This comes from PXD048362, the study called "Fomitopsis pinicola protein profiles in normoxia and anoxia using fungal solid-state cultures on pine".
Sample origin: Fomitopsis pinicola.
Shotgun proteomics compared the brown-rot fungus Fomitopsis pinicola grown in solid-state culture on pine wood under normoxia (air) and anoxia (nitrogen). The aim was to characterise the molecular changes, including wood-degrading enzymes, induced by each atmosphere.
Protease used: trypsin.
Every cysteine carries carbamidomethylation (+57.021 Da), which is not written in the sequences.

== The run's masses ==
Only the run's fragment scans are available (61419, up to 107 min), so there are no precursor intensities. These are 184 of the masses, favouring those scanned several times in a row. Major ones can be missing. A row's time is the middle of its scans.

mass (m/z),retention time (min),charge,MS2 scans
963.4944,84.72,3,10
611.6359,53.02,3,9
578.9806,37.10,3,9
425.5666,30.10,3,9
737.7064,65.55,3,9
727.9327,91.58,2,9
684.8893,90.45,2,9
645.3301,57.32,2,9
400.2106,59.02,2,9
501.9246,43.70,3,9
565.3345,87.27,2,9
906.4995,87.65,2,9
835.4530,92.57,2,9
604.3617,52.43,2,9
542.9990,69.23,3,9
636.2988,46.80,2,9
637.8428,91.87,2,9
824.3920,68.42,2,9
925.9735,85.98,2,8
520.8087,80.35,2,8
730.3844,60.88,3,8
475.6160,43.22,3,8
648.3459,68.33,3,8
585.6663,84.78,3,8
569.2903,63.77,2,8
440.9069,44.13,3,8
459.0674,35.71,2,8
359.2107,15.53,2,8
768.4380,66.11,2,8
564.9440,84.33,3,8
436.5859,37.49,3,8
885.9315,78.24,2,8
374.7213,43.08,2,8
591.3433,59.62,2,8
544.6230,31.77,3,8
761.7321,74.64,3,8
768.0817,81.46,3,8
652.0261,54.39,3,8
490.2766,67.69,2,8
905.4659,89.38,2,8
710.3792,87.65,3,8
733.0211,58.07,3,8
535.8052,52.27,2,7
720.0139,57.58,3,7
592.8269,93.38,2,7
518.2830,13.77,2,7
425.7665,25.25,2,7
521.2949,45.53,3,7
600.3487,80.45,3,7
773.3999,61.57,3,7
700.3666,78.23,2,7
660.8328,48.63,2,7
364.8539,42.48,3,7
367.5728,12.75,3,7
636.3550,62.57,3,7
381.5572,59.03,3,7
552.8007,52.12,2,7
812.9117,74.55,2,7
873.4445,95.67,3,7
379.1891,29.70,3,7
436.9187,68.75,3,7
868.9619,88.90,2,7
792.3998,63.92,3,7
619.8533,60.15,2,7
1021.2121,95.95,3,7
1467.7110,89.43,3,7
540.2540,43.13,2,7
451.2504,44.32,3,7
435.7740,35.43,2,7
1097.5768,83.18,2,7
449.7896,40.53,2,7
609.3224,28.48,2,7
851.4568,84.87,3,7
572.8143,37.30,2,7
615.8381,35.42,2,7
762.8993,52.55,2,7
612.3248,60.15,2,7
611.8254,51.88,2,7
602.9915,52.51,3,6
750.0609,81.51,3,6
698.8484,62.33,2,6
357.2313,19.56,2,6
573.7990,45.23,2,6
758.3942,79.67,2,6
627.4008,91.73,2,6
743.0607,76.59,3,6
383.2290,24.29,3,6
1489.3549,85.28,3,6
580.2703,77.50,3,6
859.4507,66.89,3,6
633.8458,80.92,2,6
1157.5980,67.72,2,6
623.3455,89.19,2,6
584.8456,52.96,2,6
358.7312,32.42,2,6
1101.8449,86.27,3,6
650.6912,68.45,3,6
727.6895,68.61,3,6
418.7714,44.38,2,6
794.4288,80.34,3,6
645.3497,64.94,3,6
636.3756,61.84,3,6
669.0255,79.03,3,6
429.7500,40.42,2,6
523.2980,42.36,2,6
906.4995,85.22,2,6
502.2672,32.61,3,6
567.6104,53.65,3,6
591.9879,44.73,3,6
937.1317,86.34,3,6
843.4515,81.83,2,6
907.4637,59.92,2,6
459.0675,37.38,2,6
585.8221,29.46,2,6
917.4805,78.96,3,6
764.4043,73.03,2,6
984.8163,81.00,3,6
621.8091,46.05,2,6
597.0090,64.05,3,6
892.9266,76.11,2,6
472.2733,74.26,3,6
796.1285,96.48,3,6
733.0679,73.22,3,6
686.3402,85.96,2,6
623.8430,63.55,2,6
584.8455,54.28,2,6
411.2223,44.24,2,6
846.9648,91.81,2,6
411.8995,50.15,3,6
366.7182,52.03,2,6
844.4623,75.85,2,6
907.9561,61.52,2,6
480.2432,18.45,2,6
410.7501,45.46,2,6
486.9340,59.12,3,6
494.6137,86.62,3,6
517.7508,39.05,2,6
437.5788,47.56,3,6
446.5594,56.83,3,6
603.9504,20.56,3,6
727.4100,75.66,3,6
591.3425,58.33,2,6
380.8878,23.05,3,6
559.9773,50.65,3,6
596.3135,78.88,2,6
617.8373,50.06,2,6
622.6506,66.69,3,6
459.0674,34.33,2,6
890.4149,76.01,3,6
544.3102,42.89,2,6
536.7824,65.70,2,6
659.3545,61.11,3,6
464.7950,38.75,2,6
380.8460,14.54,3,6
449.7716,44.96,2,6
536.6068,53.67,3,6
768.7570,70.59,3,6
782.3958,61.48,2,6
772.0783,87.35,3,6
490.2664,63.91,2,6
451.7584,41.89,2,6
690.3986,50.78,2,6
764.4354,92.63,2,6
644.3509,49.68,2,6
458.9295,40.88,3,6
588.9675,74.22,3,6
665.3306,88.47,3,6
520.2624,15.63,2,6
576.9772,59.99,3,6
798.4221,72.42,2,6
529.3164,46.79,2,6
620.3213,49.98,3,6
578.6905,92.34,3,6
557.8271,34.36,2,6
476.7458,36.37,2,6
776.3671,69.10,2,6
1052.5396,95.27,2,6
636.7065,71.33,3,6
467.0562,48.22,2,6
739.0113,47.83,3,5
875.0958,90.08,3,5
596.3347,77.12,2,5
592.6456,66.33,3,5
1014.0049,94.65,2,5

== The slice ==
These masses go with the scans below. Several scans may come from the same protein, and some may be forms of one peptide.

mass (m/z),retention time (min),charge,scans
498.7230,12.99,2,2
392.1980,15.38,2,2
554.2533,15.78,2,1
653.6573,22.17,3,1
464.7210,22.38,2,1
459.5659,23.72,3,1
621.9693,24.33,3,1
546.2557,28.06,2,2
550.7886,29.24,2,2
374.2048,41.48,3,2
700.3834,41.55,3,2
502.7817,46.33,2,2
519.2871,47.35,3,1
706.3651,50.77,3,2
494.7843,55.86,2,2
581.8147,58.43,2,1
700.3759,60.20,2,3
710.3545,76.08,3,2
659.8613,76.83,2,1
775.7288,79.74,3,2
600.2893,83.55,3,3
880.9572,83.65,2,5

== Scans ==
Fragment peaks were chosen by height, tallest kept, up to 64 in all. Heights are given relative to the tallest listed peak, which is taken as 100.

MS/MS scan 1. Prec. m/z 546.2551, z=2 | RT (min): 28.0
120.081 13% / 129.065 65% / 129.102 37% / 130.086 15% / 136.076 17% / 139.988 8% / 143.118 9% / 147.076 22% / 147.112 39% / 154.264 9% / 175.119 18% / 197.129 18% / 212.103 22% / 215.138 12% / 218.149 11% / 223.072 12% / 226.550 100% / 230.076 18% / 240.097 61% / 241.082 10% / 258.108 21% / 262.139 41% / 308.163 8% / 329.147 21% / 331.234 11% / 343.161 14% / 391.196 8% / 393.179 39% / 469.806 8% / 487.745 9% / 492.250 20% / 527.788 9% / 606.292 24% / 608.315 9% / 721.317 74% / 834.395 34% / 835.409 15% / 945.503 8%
Possible peptides:
1. EQIDNVMDK (99%)
Source protein: Tubulin alpha chain (FOMPIDRAFT_1040363, S8EJU1, Fomitopsis schrenkii)
Fragment assignments:
ion	m/z
y6	721.317
b2-H2O	240.097
y2	262.139
y3	393.179
y1	147.112
y1-H2O	129.102
y7	834.395
y5	606.292
b2	258.108
int DNV	329.147
y4	492.250
int DN	230.076
y1-NH3	130.086
int IDN	343.161
b2-NH3	241.082

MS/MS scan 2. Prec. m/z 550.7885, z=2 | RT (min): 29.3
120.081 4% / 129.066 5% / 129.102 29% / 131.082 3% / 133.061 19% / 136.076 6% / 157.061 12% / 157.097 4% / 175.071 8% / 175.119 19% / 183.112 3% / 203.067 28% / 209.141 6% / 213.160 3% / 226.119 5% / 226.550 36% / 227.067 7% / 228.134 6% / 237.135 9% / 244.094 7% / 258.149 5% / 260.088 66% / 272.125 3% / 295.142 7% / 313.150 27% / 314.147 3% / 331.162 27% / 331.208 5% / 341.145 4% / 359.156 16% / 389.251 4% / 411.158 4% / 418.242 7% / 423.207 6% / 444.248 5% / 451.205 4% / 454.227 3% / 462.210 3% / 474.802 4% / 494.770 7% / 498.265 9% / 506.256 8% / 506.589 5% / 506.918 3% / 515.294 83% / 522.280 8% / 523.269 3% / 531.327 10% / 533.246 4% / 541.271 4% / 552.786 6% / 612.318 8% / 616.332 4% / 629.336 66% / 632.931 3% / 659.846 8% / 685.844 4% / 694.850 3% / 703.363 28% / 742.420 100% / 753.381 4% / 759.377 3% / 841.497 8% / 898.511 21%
Possible peptides:
1. SDGVLNPSGVR (99%)
Source protein: Uncharacterized protein (FOMPIDRAFT_1156848, S8FTQ8, Fomitopsis schrenkii)
Fragment assignments:
ion	m/z
y7	742.420
y5	515.294
y6	629.336
b3	260.088
int GV-CO	129.102
b2	203.067
a4	331.162
y9	898.511
y1	175.119
b4	359.156
y5-NH3	498.265
a2	175.071
y4	418.242
int LN	228.134
y5^2	258.149
y3	331.208
b4-H2O	341.145
int GV	157.097
b5-H2O	454.227
int DGV	272.125
int VL	213.160

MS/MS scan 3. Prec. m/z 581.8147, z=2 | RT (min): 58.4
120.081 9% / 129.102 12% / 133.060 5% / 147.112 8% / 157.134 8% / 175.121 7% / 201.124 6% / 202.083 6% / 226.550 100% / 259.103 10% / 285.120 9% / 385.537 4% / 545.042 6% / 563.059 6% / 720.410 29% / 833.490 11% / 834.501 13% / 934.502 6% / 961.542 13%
Possible peptides:
1. SNGALGEVFIR (99%)
Source protein: Sm protein F (DAEQUDRAFT_743661, A0A165SXT4, Daedalea quercina)
Fragment assignments:
ion	m/z
y6	720.410
y9	961.542
y7	833.490
b3	259.103
F immonium	120.081
y1	175.121
b2	202.083

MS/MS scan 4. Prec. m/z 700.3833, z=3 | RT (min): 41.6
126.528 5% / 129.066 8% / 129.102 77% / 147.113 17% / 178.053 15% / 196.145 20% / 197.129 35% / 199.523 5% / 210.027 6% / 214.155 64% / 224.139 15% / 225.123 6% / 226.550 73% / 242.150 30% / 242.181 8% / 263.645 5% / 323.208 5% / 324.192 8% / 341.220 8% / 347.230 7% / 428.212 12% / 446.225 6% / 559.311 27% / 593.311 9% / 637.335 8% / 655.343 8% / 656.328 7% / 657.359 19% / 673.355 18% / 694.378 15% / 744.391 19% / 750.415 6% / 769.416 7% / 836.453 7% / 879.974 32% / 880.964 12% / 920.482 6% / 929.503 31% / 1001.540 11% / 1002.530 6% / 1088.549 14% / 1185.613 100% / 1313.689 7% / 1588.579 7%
Possible peptides:
1. QIVSGSTLKPSGTVANPDSLK (99%)
Source protein: Uncharacterized protein (FOMPIDRAFT_1156848, S8FTQ8, Fomitopsis schrenkii)
Fragment assignments:
ion	m/z
y12	1185.613
y1-H2O	129.102
a2	214.155
y18^2	879.974
y19^2	929.503
b2	242.150
y5	559.311
y7	744.391
y13^2	657.359
b7	673.355
y1	147.113
parent-H2O^3	694.378
b2-H2O	224.139
y10	1001.540
y12^2	593.311
b3-NH3	324.192
b3	341.220
b7-H2O	655.343
y3	347.230
y17^2	836.453
b7-NH3	656.328
b8-NH3	769.416
b19^2	920.482
b2-NH3	225.123
b3-H2O	323.208

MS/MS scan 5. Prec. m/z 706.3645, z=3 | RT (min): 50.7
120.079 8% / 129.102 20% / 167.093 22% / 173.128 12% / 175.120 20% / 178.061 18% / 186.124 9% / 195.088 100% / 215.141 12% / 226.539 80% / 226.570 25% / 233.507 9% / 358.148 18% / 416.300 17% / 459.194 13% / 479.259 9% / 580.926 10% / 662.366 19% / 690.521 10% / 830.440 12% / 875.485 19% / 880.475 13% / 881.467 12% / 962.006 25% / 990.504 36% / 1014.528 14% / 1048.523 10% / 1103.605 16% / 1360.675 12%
Possible peptides:
1. GHYTIGKEQIDNVMDKIR (99%)
Source protein: Tubulin alpha chain (FOMPIDRAFT_1040363, S8EJU1, Fomitopsis schrenkii)
Fragment assignments:
ion	m/z
b2	195.088
y8	990.504
y16^2	962.006
a2	167.093
y1	175.120
y7	875.485
y5	662.366
b3	358.148
y3	416.300
y9	1103.605
y15^2	880.475
b4	459.194
int TI	215.141
y11	1360.675
int GK	186.124

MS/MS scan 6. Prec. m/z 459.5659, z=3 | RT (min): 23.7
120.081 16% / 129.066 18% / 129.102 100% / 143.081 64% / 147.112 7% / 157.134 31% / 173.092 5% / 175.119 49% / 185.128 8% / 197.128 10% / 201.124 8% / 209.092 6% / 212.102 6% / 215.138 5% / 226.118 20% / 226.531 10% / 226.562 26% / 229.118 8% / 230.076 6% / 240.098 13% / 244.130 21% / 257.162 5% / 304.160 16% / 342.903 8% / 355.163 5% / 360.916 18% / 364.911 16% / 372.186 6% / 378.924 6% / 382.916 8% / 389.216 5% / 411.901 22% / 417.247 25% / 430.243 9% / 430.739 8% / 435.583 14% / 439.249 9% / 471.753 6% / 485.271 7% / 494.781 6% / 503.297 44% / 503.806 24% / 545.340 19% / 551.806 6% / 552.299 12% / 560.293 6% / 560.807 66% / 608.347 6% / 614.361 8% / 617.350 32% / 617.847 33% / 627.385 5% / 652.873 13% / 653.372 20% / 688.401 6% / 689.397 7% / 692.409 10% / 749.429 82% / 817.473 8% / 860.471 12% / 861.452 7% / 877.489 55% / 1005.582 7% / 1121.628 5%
Possible peptides:
1. EQIDNVM(+15.99)DKIR (90%)
Source protein: Tubulin alpha chain (FOMPIDRAFT_1040363, S8EJU1, Fomitopsis schrenkii)
Fragment assignments:
ion	m/z
y1	175.119
b2-H2O	240.098
y5-CH4SO	614.361
y9^2	560.293
y4-H2O^2	257.162
y6^2	389.216
Further peaks fit a co-eluting peptide: AALDKQGFKIER/3 at m/z 459.26, with b2 143.081, y2 304.160, y3 417.247, y4 545.340, y5 692.409, y6 749.429, y7 877.489, y8 1005.582

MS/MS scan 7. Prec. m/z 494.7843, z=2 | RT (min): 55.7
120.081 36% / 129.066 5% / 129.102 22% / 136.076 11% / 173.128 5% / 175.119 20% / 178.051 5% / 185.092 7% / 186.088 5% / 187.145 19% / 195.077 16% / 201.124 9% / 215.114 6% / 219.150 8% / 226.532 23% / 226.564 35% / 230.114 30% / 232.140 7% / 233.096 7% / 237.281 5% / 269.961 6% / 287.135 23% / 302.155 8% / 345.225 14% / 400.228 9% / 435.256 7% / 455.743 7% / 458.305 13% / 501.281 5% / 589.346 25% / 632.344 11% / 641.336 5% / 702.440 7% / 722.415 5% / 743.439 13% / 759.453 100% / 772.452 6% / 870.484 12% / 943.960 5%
Possible peptides:
1. TQGLMILGR (99%)
Source protein: Uncharacterized protein (FOMPIDRAFT_1156848, S8FTQ8, Fomitopsis schrenkii)
Fragment assignments:
ion	m/z
y7	759.453
b2	230.114
y5	589.346
b3	287.135
y1	175.119
y3	345.225
y4	458.305
y8-NH3	870.484
int GLM	302.155
y6	702.440
y2	232.140
y2-NH3	215.114
int QG	186.088

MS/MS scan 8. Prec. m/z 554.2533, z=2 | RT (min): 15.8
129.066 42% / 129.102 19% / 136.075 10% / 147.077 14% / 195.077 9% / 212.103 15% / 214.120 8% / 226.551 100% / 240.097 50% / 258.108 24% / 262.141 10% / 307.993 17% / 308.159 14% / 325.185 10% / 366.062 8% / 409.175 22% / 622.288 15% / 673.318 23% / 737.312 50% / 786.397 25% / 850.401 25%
Against scan 1, the neutral mass is about 16.00 Da heavier. The peaks in common include scan 1's b2 and y2. Moved by the same mass: scan 1's y3 to 409.175, y5 to 622.288, y6 to 737.312, y7 to 850.401.
Possible peptides:
1. EQIDNVM(+15.99)DK (99%)
Source protein: Tubulin alpha chain (FOMPIDRAFT_1040363, S8EJU1, Fomitopsis schrenkii)
Fragment assignments:
ion	m/z
y6	737.312
b2-H2O	240.097
y7	850.401
y7-CH4SO	786.397
b2	258.108
y6-CH4SO	673.318
y3	409.175
y1-H2O	129.102
y5	622.288
y2	262.141

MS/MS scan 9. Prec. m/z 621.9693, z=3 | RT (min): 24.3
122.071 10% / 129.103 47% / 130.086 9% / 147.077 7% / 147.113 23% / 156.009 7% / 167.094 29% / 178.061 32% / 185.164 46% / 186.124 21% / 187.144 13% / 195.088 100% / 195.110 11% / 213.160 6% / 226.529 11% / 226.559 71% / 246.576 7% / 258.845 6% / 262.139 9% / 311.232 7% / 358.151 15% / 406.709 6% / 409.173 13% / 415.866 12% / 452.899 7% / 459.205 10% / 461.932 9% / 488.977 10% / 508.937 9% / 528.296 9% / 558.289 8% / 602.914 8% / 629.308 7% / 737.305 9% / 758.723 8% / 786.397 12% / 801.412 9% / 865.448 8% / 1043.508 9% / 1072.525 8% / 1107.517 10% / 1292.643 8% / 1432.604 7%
Against scan 8, this peptide measures about 756.39 Da heavier. Shared peaks include scan 8's y2, y3 and y6.
Possible peptides:
1. GHYTIGKEQIDNVM(+15.99)DK (99%)
Source protein: Tubulin alpha chain (FOMPIDRAFT_1040363, S8EJU1, Fomitopsis schrenkii)
Fragment assignments:
ion	m/z
b2	195.088
y1-H2O	129.103
a2	167.094
y1	147.113
b3	358.151
y3	409.173
y7-CH4SO	786.397
b4	459.205
y9	1107.517
y1-NH3	130.086
y6	737.305
y2	262.139
y5-CH4SO	558.289
b6	629.308

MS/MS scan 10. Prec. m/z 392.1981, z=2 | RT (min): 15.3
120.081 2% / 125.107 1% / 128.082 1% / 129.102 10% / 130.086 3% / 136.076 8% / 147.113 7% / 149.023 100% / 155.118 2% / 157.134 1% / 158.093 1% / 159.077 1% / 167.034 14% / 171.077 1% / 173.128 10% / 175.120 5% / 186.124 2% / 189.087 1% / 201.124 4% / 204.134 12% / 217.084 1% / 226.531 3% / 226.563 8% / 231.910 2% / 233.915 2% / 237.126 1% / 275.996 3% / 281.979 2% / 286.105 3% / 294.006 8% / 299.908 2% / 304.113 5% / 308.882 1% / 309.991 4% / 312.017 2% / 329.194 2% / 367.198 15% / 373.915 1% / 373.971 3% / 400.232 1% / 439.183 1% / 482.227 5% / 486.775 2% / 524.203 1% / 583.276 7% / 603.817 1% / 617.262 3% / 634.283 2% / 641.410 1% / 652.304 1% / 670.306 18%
Possible peptides:
1. LSTDYGK (99%)
Source protein: Tubulin alpha chain (FOMPIDRAFT_1040363, S8EJU1, Fomitopsis schrenkii)
Fragment assignments:
ion	m/z
y6	670.306
y3	367.198
y2	204.134
a2	173.128
y1-H2O	129.102
Y immonium	136.076
y5	583.276
y1	147.113
int STD	304.113
y4	482.227
b2	201.124
y1-NH3	130.086
int STD-H2O	286.105
y2-H2O	186.124

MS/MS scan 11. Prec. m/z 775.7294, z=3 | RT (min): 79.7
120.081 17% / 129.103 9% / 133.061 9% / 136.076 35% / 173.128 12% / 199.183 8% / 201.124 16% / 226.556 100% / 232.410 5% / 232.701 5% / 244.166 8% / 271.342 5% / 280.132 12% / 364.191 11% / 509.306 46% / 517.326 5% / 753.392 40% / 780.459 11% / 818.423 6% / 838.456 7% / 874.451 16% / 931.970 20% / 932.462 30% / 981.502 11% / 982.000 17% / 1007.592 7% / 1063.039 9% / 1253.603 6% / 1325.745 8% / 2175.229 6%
Possible peptides:
1. SLYVDLEPNVIDEVRSGTYR (90%)
Source protein: Tubulin alpha chain (FOMPIDRAFT_1040363, S8EJU1, Fomitopsis schrenkii)
Fragment assignments:
ion	m/z
y13^2	753.392
Y immonium	136.076
y16^2	931.970
y17^2+i	982.000
b2	201.124
y15^2	874.451
a2	173.128
y17^2	981.502
b3	364.191
y18^2	1063.039
y7	838.456

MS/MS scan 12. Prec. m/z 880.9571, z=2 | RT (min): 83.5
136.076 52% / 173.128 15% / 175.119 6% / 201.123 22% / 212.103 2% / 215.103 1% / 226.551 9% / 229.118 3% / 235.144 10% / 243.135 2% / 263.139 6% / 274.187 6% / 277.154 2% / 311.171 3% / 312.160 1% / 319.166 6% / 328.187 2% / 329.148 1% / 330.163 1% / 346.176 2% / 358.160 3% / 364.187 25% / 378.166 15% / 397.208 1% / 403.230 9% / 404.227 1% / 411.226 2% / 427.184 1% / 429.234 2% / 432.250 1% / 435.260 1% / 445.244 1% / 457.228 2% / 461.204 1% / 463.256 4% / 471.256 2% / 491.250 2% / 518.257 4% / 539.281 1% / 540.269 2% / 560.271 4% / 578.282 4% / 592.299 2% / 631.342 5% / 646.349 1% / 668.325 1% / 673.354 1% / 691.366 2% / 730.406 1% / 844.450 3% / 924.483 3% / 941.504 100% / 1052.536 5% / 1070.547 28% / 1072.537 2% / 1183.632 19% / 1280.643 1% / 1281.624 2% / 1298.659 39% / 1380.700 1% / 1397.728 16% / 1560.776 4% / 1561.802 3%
Compared with scan 11, the neutral mass is about 564.27 Da lighter. Recurring here: scan 11's b2 and b3. Moved by the same mass, divided by the ion's charge: scan 11's y7 to 274.187 (y2 here), y13^2 to 471.256 (y8^2 here).
Possible peptides:
1. SLYVDLEPNVIDEVR (99%)
Source protein: Tubulin alpha chain (FOMPIDRAFT_1040363, S8EJU1, Fomitopsis schrenkii)
Fragment assignments:
ion	m/z
y8	941.504
Y immonium	136.076
y11	1298.659
y9	1070.547
b3	364.187
b2	201.123
y10	1183.632
y12	1397.728
a2	173.128
int YVD	378.166
int YV-CO	235.144
y3	403.230
y2	274.187
int YV	263.139
y1	175.119
y5	631.342
y9-H2O	1052.536
b5-H2O	560.271
b5	578.282
y4	518.257
b4	463.256
y13	1560.776
y7	844.450
int DL	229.118
int DLE	358.160
y8-NH3	924.483
int PNV	311.171
b3-H2O	346.176
int LYVD	491.250
int LE	243.135
y8^2	471.256
y11-NH3	1281.624
int VDL	328.187
int VDLE	457.228
int LY	277.154
int PN	212.103
b6	691.366
y11-H2O	1280.643
y6	730.406
b6-H2O	673.354
int VD	215.103
a4	435.260
y12-NH3	1380.700
int PNVID	539.281
int PNVIDE	668.325
b4-H2O	445.244

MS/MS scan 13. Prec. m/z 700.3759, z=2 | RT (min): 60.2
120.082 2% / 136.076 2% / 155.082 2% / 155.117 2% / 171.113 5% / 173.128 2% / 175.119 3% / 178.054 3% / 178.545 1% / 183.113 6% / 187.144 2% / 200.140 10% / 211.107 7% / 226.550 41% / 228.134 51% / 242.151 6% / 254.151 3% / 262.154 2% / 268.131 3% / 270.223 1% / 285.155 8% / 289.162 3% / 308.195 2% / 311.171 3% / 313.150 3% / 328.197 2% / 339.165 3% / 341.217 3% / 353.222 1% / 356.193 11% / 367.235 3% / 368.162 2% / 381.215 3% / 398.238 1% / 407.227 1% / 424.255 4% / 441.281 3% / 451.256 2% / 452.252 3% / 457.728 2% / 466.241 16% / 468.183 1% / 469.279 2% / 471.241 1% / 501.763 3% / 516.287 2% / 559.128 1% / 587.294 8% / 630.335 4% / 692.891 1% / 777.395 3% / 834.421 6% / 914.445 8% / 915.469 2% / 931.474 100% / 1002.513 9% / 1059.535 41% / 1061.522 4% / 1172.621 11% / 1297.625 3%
Possible peptides:
1. LNIGAPGFNNLNR (99%)
Source protein: Tubulin alpha chain (FOMPIDRAFT_1040363, S8EJU1, Fomitopsis schrenkii)
Fragment assignments:
ion	m/z
y8	931.474
b2	228.134
y10	1059.535
y8^2	466.241
y11	1172.621
int NIGA	356.193
a2	200.140
y9	1002.513
y8-NH3	914.445
int NIG	285.155
b2-NH3	211.107
y7	834.421
int IGA	242.151
int IG	171.113
y5	630.335
b5-NH3	452.252
y6	777.395
b4-NH3	381.215
a5	441.281
y1	175.119
y2	289.162
y9^2	501.763
b3	341.217
y4	516.287
y8-NH3^2	457.728
F immonium	120.082
int PG	155.082
b5	469.279
b4	398.238

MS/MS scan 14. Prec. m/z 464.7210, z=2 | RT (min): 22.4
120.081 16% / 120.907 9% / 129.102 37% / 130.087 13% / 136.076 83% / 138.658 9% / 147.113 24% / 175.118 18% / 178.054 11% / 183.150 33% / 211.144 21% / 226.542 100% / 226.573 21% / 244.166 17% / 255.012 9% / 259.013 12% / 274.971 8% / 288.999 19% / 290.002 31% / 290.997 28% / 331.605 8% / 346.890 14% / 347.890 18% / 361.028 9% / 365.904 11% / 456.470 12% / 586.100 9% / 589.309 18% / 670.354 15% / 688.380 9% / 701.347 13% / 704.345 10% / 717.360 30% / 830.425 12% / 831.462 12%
Possible peptides: none found

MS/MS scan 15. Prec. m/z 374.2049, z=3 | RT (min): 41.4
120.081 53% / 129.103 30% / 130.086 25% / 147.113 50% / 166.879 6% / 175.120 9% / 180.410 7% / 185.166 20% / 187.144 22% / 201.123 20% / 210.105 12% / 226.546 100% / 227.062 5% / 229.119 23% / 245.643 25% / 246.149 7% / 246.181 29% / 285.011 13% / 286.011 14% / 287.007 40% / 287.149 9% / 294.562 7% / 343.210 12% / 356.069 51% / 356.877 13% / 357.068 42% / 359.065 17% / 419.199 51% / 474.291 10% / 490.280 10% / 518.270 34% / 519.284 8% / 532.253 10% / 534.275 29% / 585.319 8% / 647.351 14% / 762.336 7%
Possible peptides:
1. FRDVEDLVK (99%)
Source protein: Uncharacterized protein (FOMPIDRAFT_1156848, S8FTQ8, Fomitopsis schrenkii)
Fragment assignments:
ion	m/z
F immonium	120.081
b3	419.199
y1	147.113
b4	518.270
y1-H2O	129.103
y2	246.181
y1-NH3	130.086
b3^2	210.105
y4	474.291
b2-NH3	287.149
y5-H2O	585.319
b6	762.336

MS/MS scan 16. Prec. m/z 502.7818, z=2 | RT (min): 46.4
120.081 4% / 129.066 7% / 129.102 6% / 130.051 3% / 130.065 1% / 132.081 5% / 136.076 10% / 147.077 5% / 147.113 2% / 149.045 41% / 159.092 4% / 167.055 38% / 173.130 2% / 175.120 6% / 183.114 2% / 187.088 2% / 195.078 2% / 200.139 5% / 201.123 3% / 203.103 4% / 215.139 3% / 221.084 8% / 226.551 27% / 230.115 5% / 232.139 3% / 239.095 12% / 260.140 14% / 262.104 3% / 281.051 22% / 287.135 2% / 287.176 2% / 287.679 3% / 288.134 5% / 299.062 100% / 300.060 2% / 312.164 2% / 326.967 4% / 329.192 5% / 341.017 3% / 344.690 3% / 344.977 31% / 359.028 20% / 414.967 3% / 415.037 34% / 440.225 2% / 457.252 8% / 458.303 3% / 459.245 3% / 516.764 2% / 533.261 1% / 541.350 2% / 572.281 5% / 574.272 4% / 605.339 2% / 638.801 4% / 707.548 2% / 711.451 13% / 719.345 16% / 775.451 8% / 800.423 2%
Against scan 7, the neutral mass is about 16.00 Da heavier. Recurring here: that scan's b2, b3, y1, y2 and y4. Moved by the same mass: that scan's y5 to 605.339, y7 to 775.451.
Possible peptides:
1. TQGLM(+15.99)ILGR (90%)
Source protein: Uncharacterized protein (FOMPIDRAFT_1156848, S8FTQ8, Fomitopsis schrenkii)
Fragment assignments:
ion	m/z
y7-CH4SO	711.451
y7	775.451
y1	175.120
b2	230.115
y2	232.139
y4	458.303
y5	605.339
b3	287.135
y5-CH4SO	541.350
Further peaks fit a co-eluting peptide: TWFDQPGR/2 at m/z 503.74, with b2 288.134, y3 329.192, y4 457.252, y5 572.281, y6 719.345

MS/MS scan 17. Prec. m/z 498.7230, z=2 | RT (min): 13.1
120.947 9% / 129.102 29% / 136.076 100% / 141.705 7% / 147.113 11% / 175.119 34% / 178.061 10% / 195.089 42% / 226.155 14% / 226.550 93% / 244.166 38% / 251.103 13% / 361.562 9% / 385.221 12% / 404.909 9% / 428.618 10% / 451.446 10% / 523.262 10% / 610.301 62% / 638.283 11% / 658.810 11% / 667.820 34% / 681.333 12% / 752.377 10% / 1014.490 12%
Possible peptides:
1. EDAASNYAR (99%)
Source protein: Tubulin alpha chain (FOMPIDRAFT_1040363, S8EJU1, Fomitopsis schrenkii)
Fragment assignments:
ion	m/z
Y immonium	136.076
y5	610.301
y1	175.119
y6	681.333
y4	523.262
y7	752.377

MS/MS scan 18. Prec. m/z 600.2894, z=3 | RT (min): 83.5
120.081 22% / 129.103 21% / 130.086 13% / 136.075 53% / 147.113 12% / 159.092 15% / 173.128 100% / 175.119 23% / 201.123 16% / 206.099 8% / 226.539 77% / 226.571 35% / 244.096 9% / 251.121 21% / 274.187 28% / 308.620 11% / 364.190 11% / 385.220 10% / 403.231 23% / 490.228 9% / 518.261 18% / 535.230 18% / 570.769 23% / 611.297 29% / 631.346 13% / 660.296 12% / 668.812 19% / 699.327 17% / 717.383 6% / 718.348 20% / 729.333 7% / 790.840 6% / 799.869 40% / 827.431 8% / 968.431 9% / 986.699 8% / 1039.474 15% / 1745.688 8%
Against scan 12, this peptide measures about 37.95 Da heavier. Shared peaks include that scan's b2, b3, y1, y2, y3, y4 and y5.
Possible peptides:
1. SLYVDLEPNVIDEVR and a calcium ion in place of two protons (+37.947 Da), position not fixed by the fragments (90%)
Source protein: Tubulin alpha chain (FOMPIDRAFT_1040363, S8EJU1, Fomitopsis schrenkii)
Fragment assignments:
ion	m/z
a2	173.128
Y immonium	136.075
y13^2	799.869
y10^2	611.297
y2	274.187
y1	175.119
y3	403.231
y4-NH3^2	251.121
y12^2	718.348
y11^2	668.812
y4	518.261
b2	201.123
y5	631.346
y11-NH3^2	660.296
b3	364.190
y3-H2O	385.220
y7-NH3	827.431

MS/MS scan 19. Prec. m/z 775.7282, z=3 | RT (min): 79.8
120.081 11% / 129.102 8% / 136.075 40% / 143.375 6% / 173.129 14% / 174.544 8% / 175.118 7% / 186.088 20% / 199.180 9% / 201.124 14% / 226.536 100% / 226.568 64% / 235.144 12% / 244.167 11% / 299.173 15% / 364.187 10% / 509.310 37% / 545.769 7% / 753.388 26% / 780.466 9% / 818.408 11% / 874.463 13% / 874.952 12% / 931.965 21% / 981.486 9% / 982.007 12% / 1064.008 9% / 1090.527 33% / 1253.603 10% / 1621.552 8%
Same precursor as scan 11 and at about the same time. The peaks in common include scan 11's b2, b3, y13^2, y15^2, y16^2 and y17^2.
Possible peptides:
1. SLYVDLEPNVIDEVRSGTYR (90%)
Source protein: Tubulin alpha chain (FOMPIDRAFT_1040363, S8EJU1, Fomitopsis schrenkii)
Fragment assignments:
ion	m/z
Y immonium	136.075
y13^2	753.388
y16^2	931.965
b2	201.124
a2	173.129
y15^2	874.463
b3	364.187
y17^2	981.486
y1	175.118

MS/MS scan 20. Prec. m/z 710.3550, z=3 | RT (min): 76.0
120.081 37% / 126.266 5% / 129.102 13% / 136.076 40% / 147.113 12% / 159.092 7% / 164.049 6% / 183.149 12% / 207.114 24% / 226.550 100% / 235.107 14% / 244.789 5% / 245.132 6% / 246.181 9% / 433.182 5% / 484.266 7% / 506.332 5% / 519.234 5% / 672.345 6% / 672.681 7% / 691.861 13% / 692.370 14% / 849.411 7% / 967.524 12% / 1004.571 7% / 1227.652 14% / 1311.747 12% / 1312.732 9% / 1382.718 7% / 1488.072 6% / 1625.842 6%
Possible peptides:
1. AYFTTYPGVWHQGDFIVK (90%)
Source protein: Uncharacterized protein (FOMPIDRAFT_1156848, S8FTQ8, Fomitopsis schrenkii)
Fragment assignments:
ion	m/z
Y immonium	136.076
F immonium	120.081
a2	207.114
b2	235.107
y12^2	691.861
y1-H2O	129.102
y1	147.113
y2	246.181
y12	1382.718
W immonium	159.092
y4	506.332

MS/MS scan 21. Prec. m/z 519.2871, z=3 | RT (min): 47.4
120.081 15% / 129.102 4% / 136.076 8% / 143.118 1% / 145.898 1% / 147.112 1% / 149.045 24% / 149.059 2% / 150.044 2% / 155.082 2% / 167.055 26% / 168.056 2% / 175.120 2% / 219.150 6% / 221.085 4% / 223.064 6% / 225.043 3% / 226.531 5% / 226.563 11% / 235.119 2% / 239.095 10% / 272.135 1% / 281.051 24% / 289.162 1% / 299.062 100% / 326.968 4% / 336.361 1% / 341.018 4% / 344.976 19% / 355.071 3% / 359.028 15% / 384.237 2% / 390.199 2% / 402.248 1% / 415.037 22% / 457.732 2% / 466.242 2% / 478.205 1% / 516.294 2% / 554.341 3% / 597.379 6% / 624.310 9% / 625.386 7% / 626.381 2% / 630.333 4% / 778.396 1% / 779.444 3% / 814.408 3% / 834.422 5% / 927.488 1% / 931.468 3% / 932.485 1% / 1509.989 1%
Against scan 13, this peptide measures about 156.10 Da heavier. Shared peaks include that scan's y1, y2, y4, y5, y7, y8 and y8^2. Shifted by that mass: that scan's b2 to 384.237 (b3 here), b4 to 554.341 (b5 here), b5 to 625.386 (b6 here).
Possible peptides:
1. RLNIGAPGFNNLNR (90%)
Source protein: Tubulin alpha chain (FOMPIDRAFT_1040363, S8EJU1, Fomitopsis schrenkii)
Fragment assignments:
ion	m/z
F immonium	120.081
b6	625.386
y7	834.422
y5	630.333
b8	779.444
b5	554.341
y8	931.468
y4	516.294
y1	175.120
b3	384.237
y8^2	466.242
y8-NH3^2	457.732
y3	402.248
y2-NH3	272.135
y2	289.162

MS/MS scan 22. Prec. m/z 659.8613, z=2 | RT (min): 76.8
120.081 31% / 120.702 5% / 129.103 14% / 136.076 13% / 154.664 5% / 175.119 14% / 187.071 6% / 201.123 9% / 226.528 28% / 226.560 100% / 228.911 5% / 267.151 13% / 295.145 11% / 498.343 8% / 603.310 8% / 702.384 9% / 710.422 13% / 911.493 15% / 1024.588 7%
Possible peptides:
1. FFISNPDLPIR (99%)
Source protein: NADH flavin oxidoreductase/NADH oxidase (FOMPIDRAFT_82935, S8FIF3, Fomitopsis schrenkii)
Fragment assignments:
ion	m/z
F immonium	120.081
y8	911.493
y1	175.119
y6	710.422
a2	267.151
b2	295.145
y4	498.343
y9	1024.588

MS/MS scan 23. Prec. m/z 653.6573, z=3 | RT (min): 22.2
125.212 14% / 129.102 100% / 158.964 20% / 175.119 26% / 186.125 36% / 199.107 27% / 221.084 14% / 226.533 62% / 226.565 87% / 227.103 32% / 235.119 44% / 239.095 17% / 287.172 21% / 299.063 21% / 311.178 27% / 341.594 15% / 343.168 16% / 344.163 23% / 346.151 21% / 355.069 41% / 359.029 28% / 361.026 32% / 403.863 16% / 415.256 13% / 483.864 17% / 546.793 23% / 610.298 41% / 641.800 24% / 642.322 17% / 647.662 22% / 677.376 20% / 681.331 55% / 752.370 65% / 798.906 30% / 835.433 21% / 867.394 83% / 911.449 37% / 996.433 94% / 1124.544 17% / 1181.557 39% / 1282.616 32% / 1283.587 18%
Against scan 17, the neutral mass is about 962.52 Da heavier. The peaks in common include that scan's y1, y5, y6 and y7.
Possible peptides:
1. HPETLVTGKEDAASNYAR (99%)
Source protein: Tubulin alpha chain (FOMPIDRAFT_1040363, S8EJU1, Fomitopsis schrenkii)
Fragment assignments:
ion	m/z
y9	996.433
y8	867.394
y7	752.370
y6	681.331
b2	235.119
y5	610.298
y11	1181.557
y17^2	911.449
int GK	186.125
y12	1282.616
int PE	227.103
int PE-CO	199.107
y1	175.119
y12^2	641.800
b10^2	546.793
parent-H2O^3	647.662
b8	835.433
int TGK	287.172
b3-H2O	346.151
y10	1124.544
int TLVT	415.256

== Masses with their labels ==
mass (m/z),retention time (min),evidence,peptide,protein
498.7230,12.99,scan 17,EDAASNYAR,Tubulin alpha chain (S8EJU1)
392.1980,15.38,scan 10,LSTDYGK,Tubulin alpha chain (S8EJU1)
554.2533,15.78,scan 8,EQIDNVM(+15.99)DK,Tubulin alpha chain (S8EJU1)
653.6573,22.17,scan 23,HPETLVTGKEDAASNYAR,Tubulin alpha chain (S8EJU1)
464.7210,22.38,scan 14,unknown,-
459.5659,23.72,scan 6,EQIDNVM(+15.99)DKIR,Tubulin alpha chain (S8EJU1)
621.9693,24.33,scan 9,GHYTIGKEQIDNVM(+15.99)DK,Tubulin alpha chain (S8EJU1)
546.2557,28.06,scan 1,EQIDNVMDK,Tubulin alpha chain (S8EJU1)
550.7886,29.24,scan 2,SDGVLNPSGVR,Uncharacterized protein (S8FTQ8)
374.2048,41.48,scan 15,FRDVEDLVK,Uncharacterized protein (S8FTQ8)
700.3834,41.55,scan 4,QIVSGSTLKPSGTVANPDSLK,Uncharacterized protein (S8FTQ8)
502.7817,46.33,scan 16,TQGLM(+15.99)ILGR,Uncharacterized protein (S8FTQ8)
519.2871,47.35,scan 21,RLNIGAPGFNNLNR,Tubulin alpha chain (S8EJU1)
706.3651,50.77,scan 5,GHYTIGKEQIDNVMDKIR,Tubulin alpha chain (S8EJU1)
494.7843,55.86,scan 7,TQGLMILGR,Uncharacterized protein (S8FTQ8)
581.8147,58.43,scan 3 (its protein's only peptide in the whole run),SNGALGEVFIR,Sm protein F (A0A165SXT4) (rests on one peptide)
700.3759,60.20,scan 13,LNIGAPGFNNLNR,Tubulin alpha chain (S8EJU1)
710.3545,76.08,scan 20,AYFTTYPGVWHQGDFIVK,Uncharacterized protein (S8FTQ8)
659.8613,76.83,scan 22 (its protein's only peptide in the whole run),FFISNPDLPIR,NADH flavin oxidoreductase/NADH oxidase (S8FIF3) (rests on one peptide)
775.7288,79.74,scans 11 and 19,SLYVDLEPNVIDEVRSGTYR,Tubulin alpha chain (S8EJU1)
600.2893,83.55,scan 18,SLYVDLEPNVIDEVR with a calcium ion in place of two protons (+37.947 Da); the site is not settled,Tubulin alpha chain (S8EJU1)
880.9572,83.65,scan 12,SLYVDLEPNVIDEVR,Tubulin alpha chain (S8EJU1)

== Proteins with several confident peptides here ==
- Scans 1, 5, 6, 8, 9, 10, 11, 12, 13, 17, 18, 19, 21 and 23: 11 peptides of Tubulin alpha chain (FOMPIDRAFT_1040363, S8EJU1, Fomitopsis schrenkii). These scans cover residues 62-81, 85-120, 154-160 and 213-226 of its 445 residues.
- Scans 2, 4, 7, 15, 16 and 20: 5 peptides of Uncharacterized protein (FOMPIDRAFT_1156848, S8FTQ8, Fomitopsis schrenkii). These scans cover residues 504-521, 525-544, 637-657 and 662-670 of its 678 residues.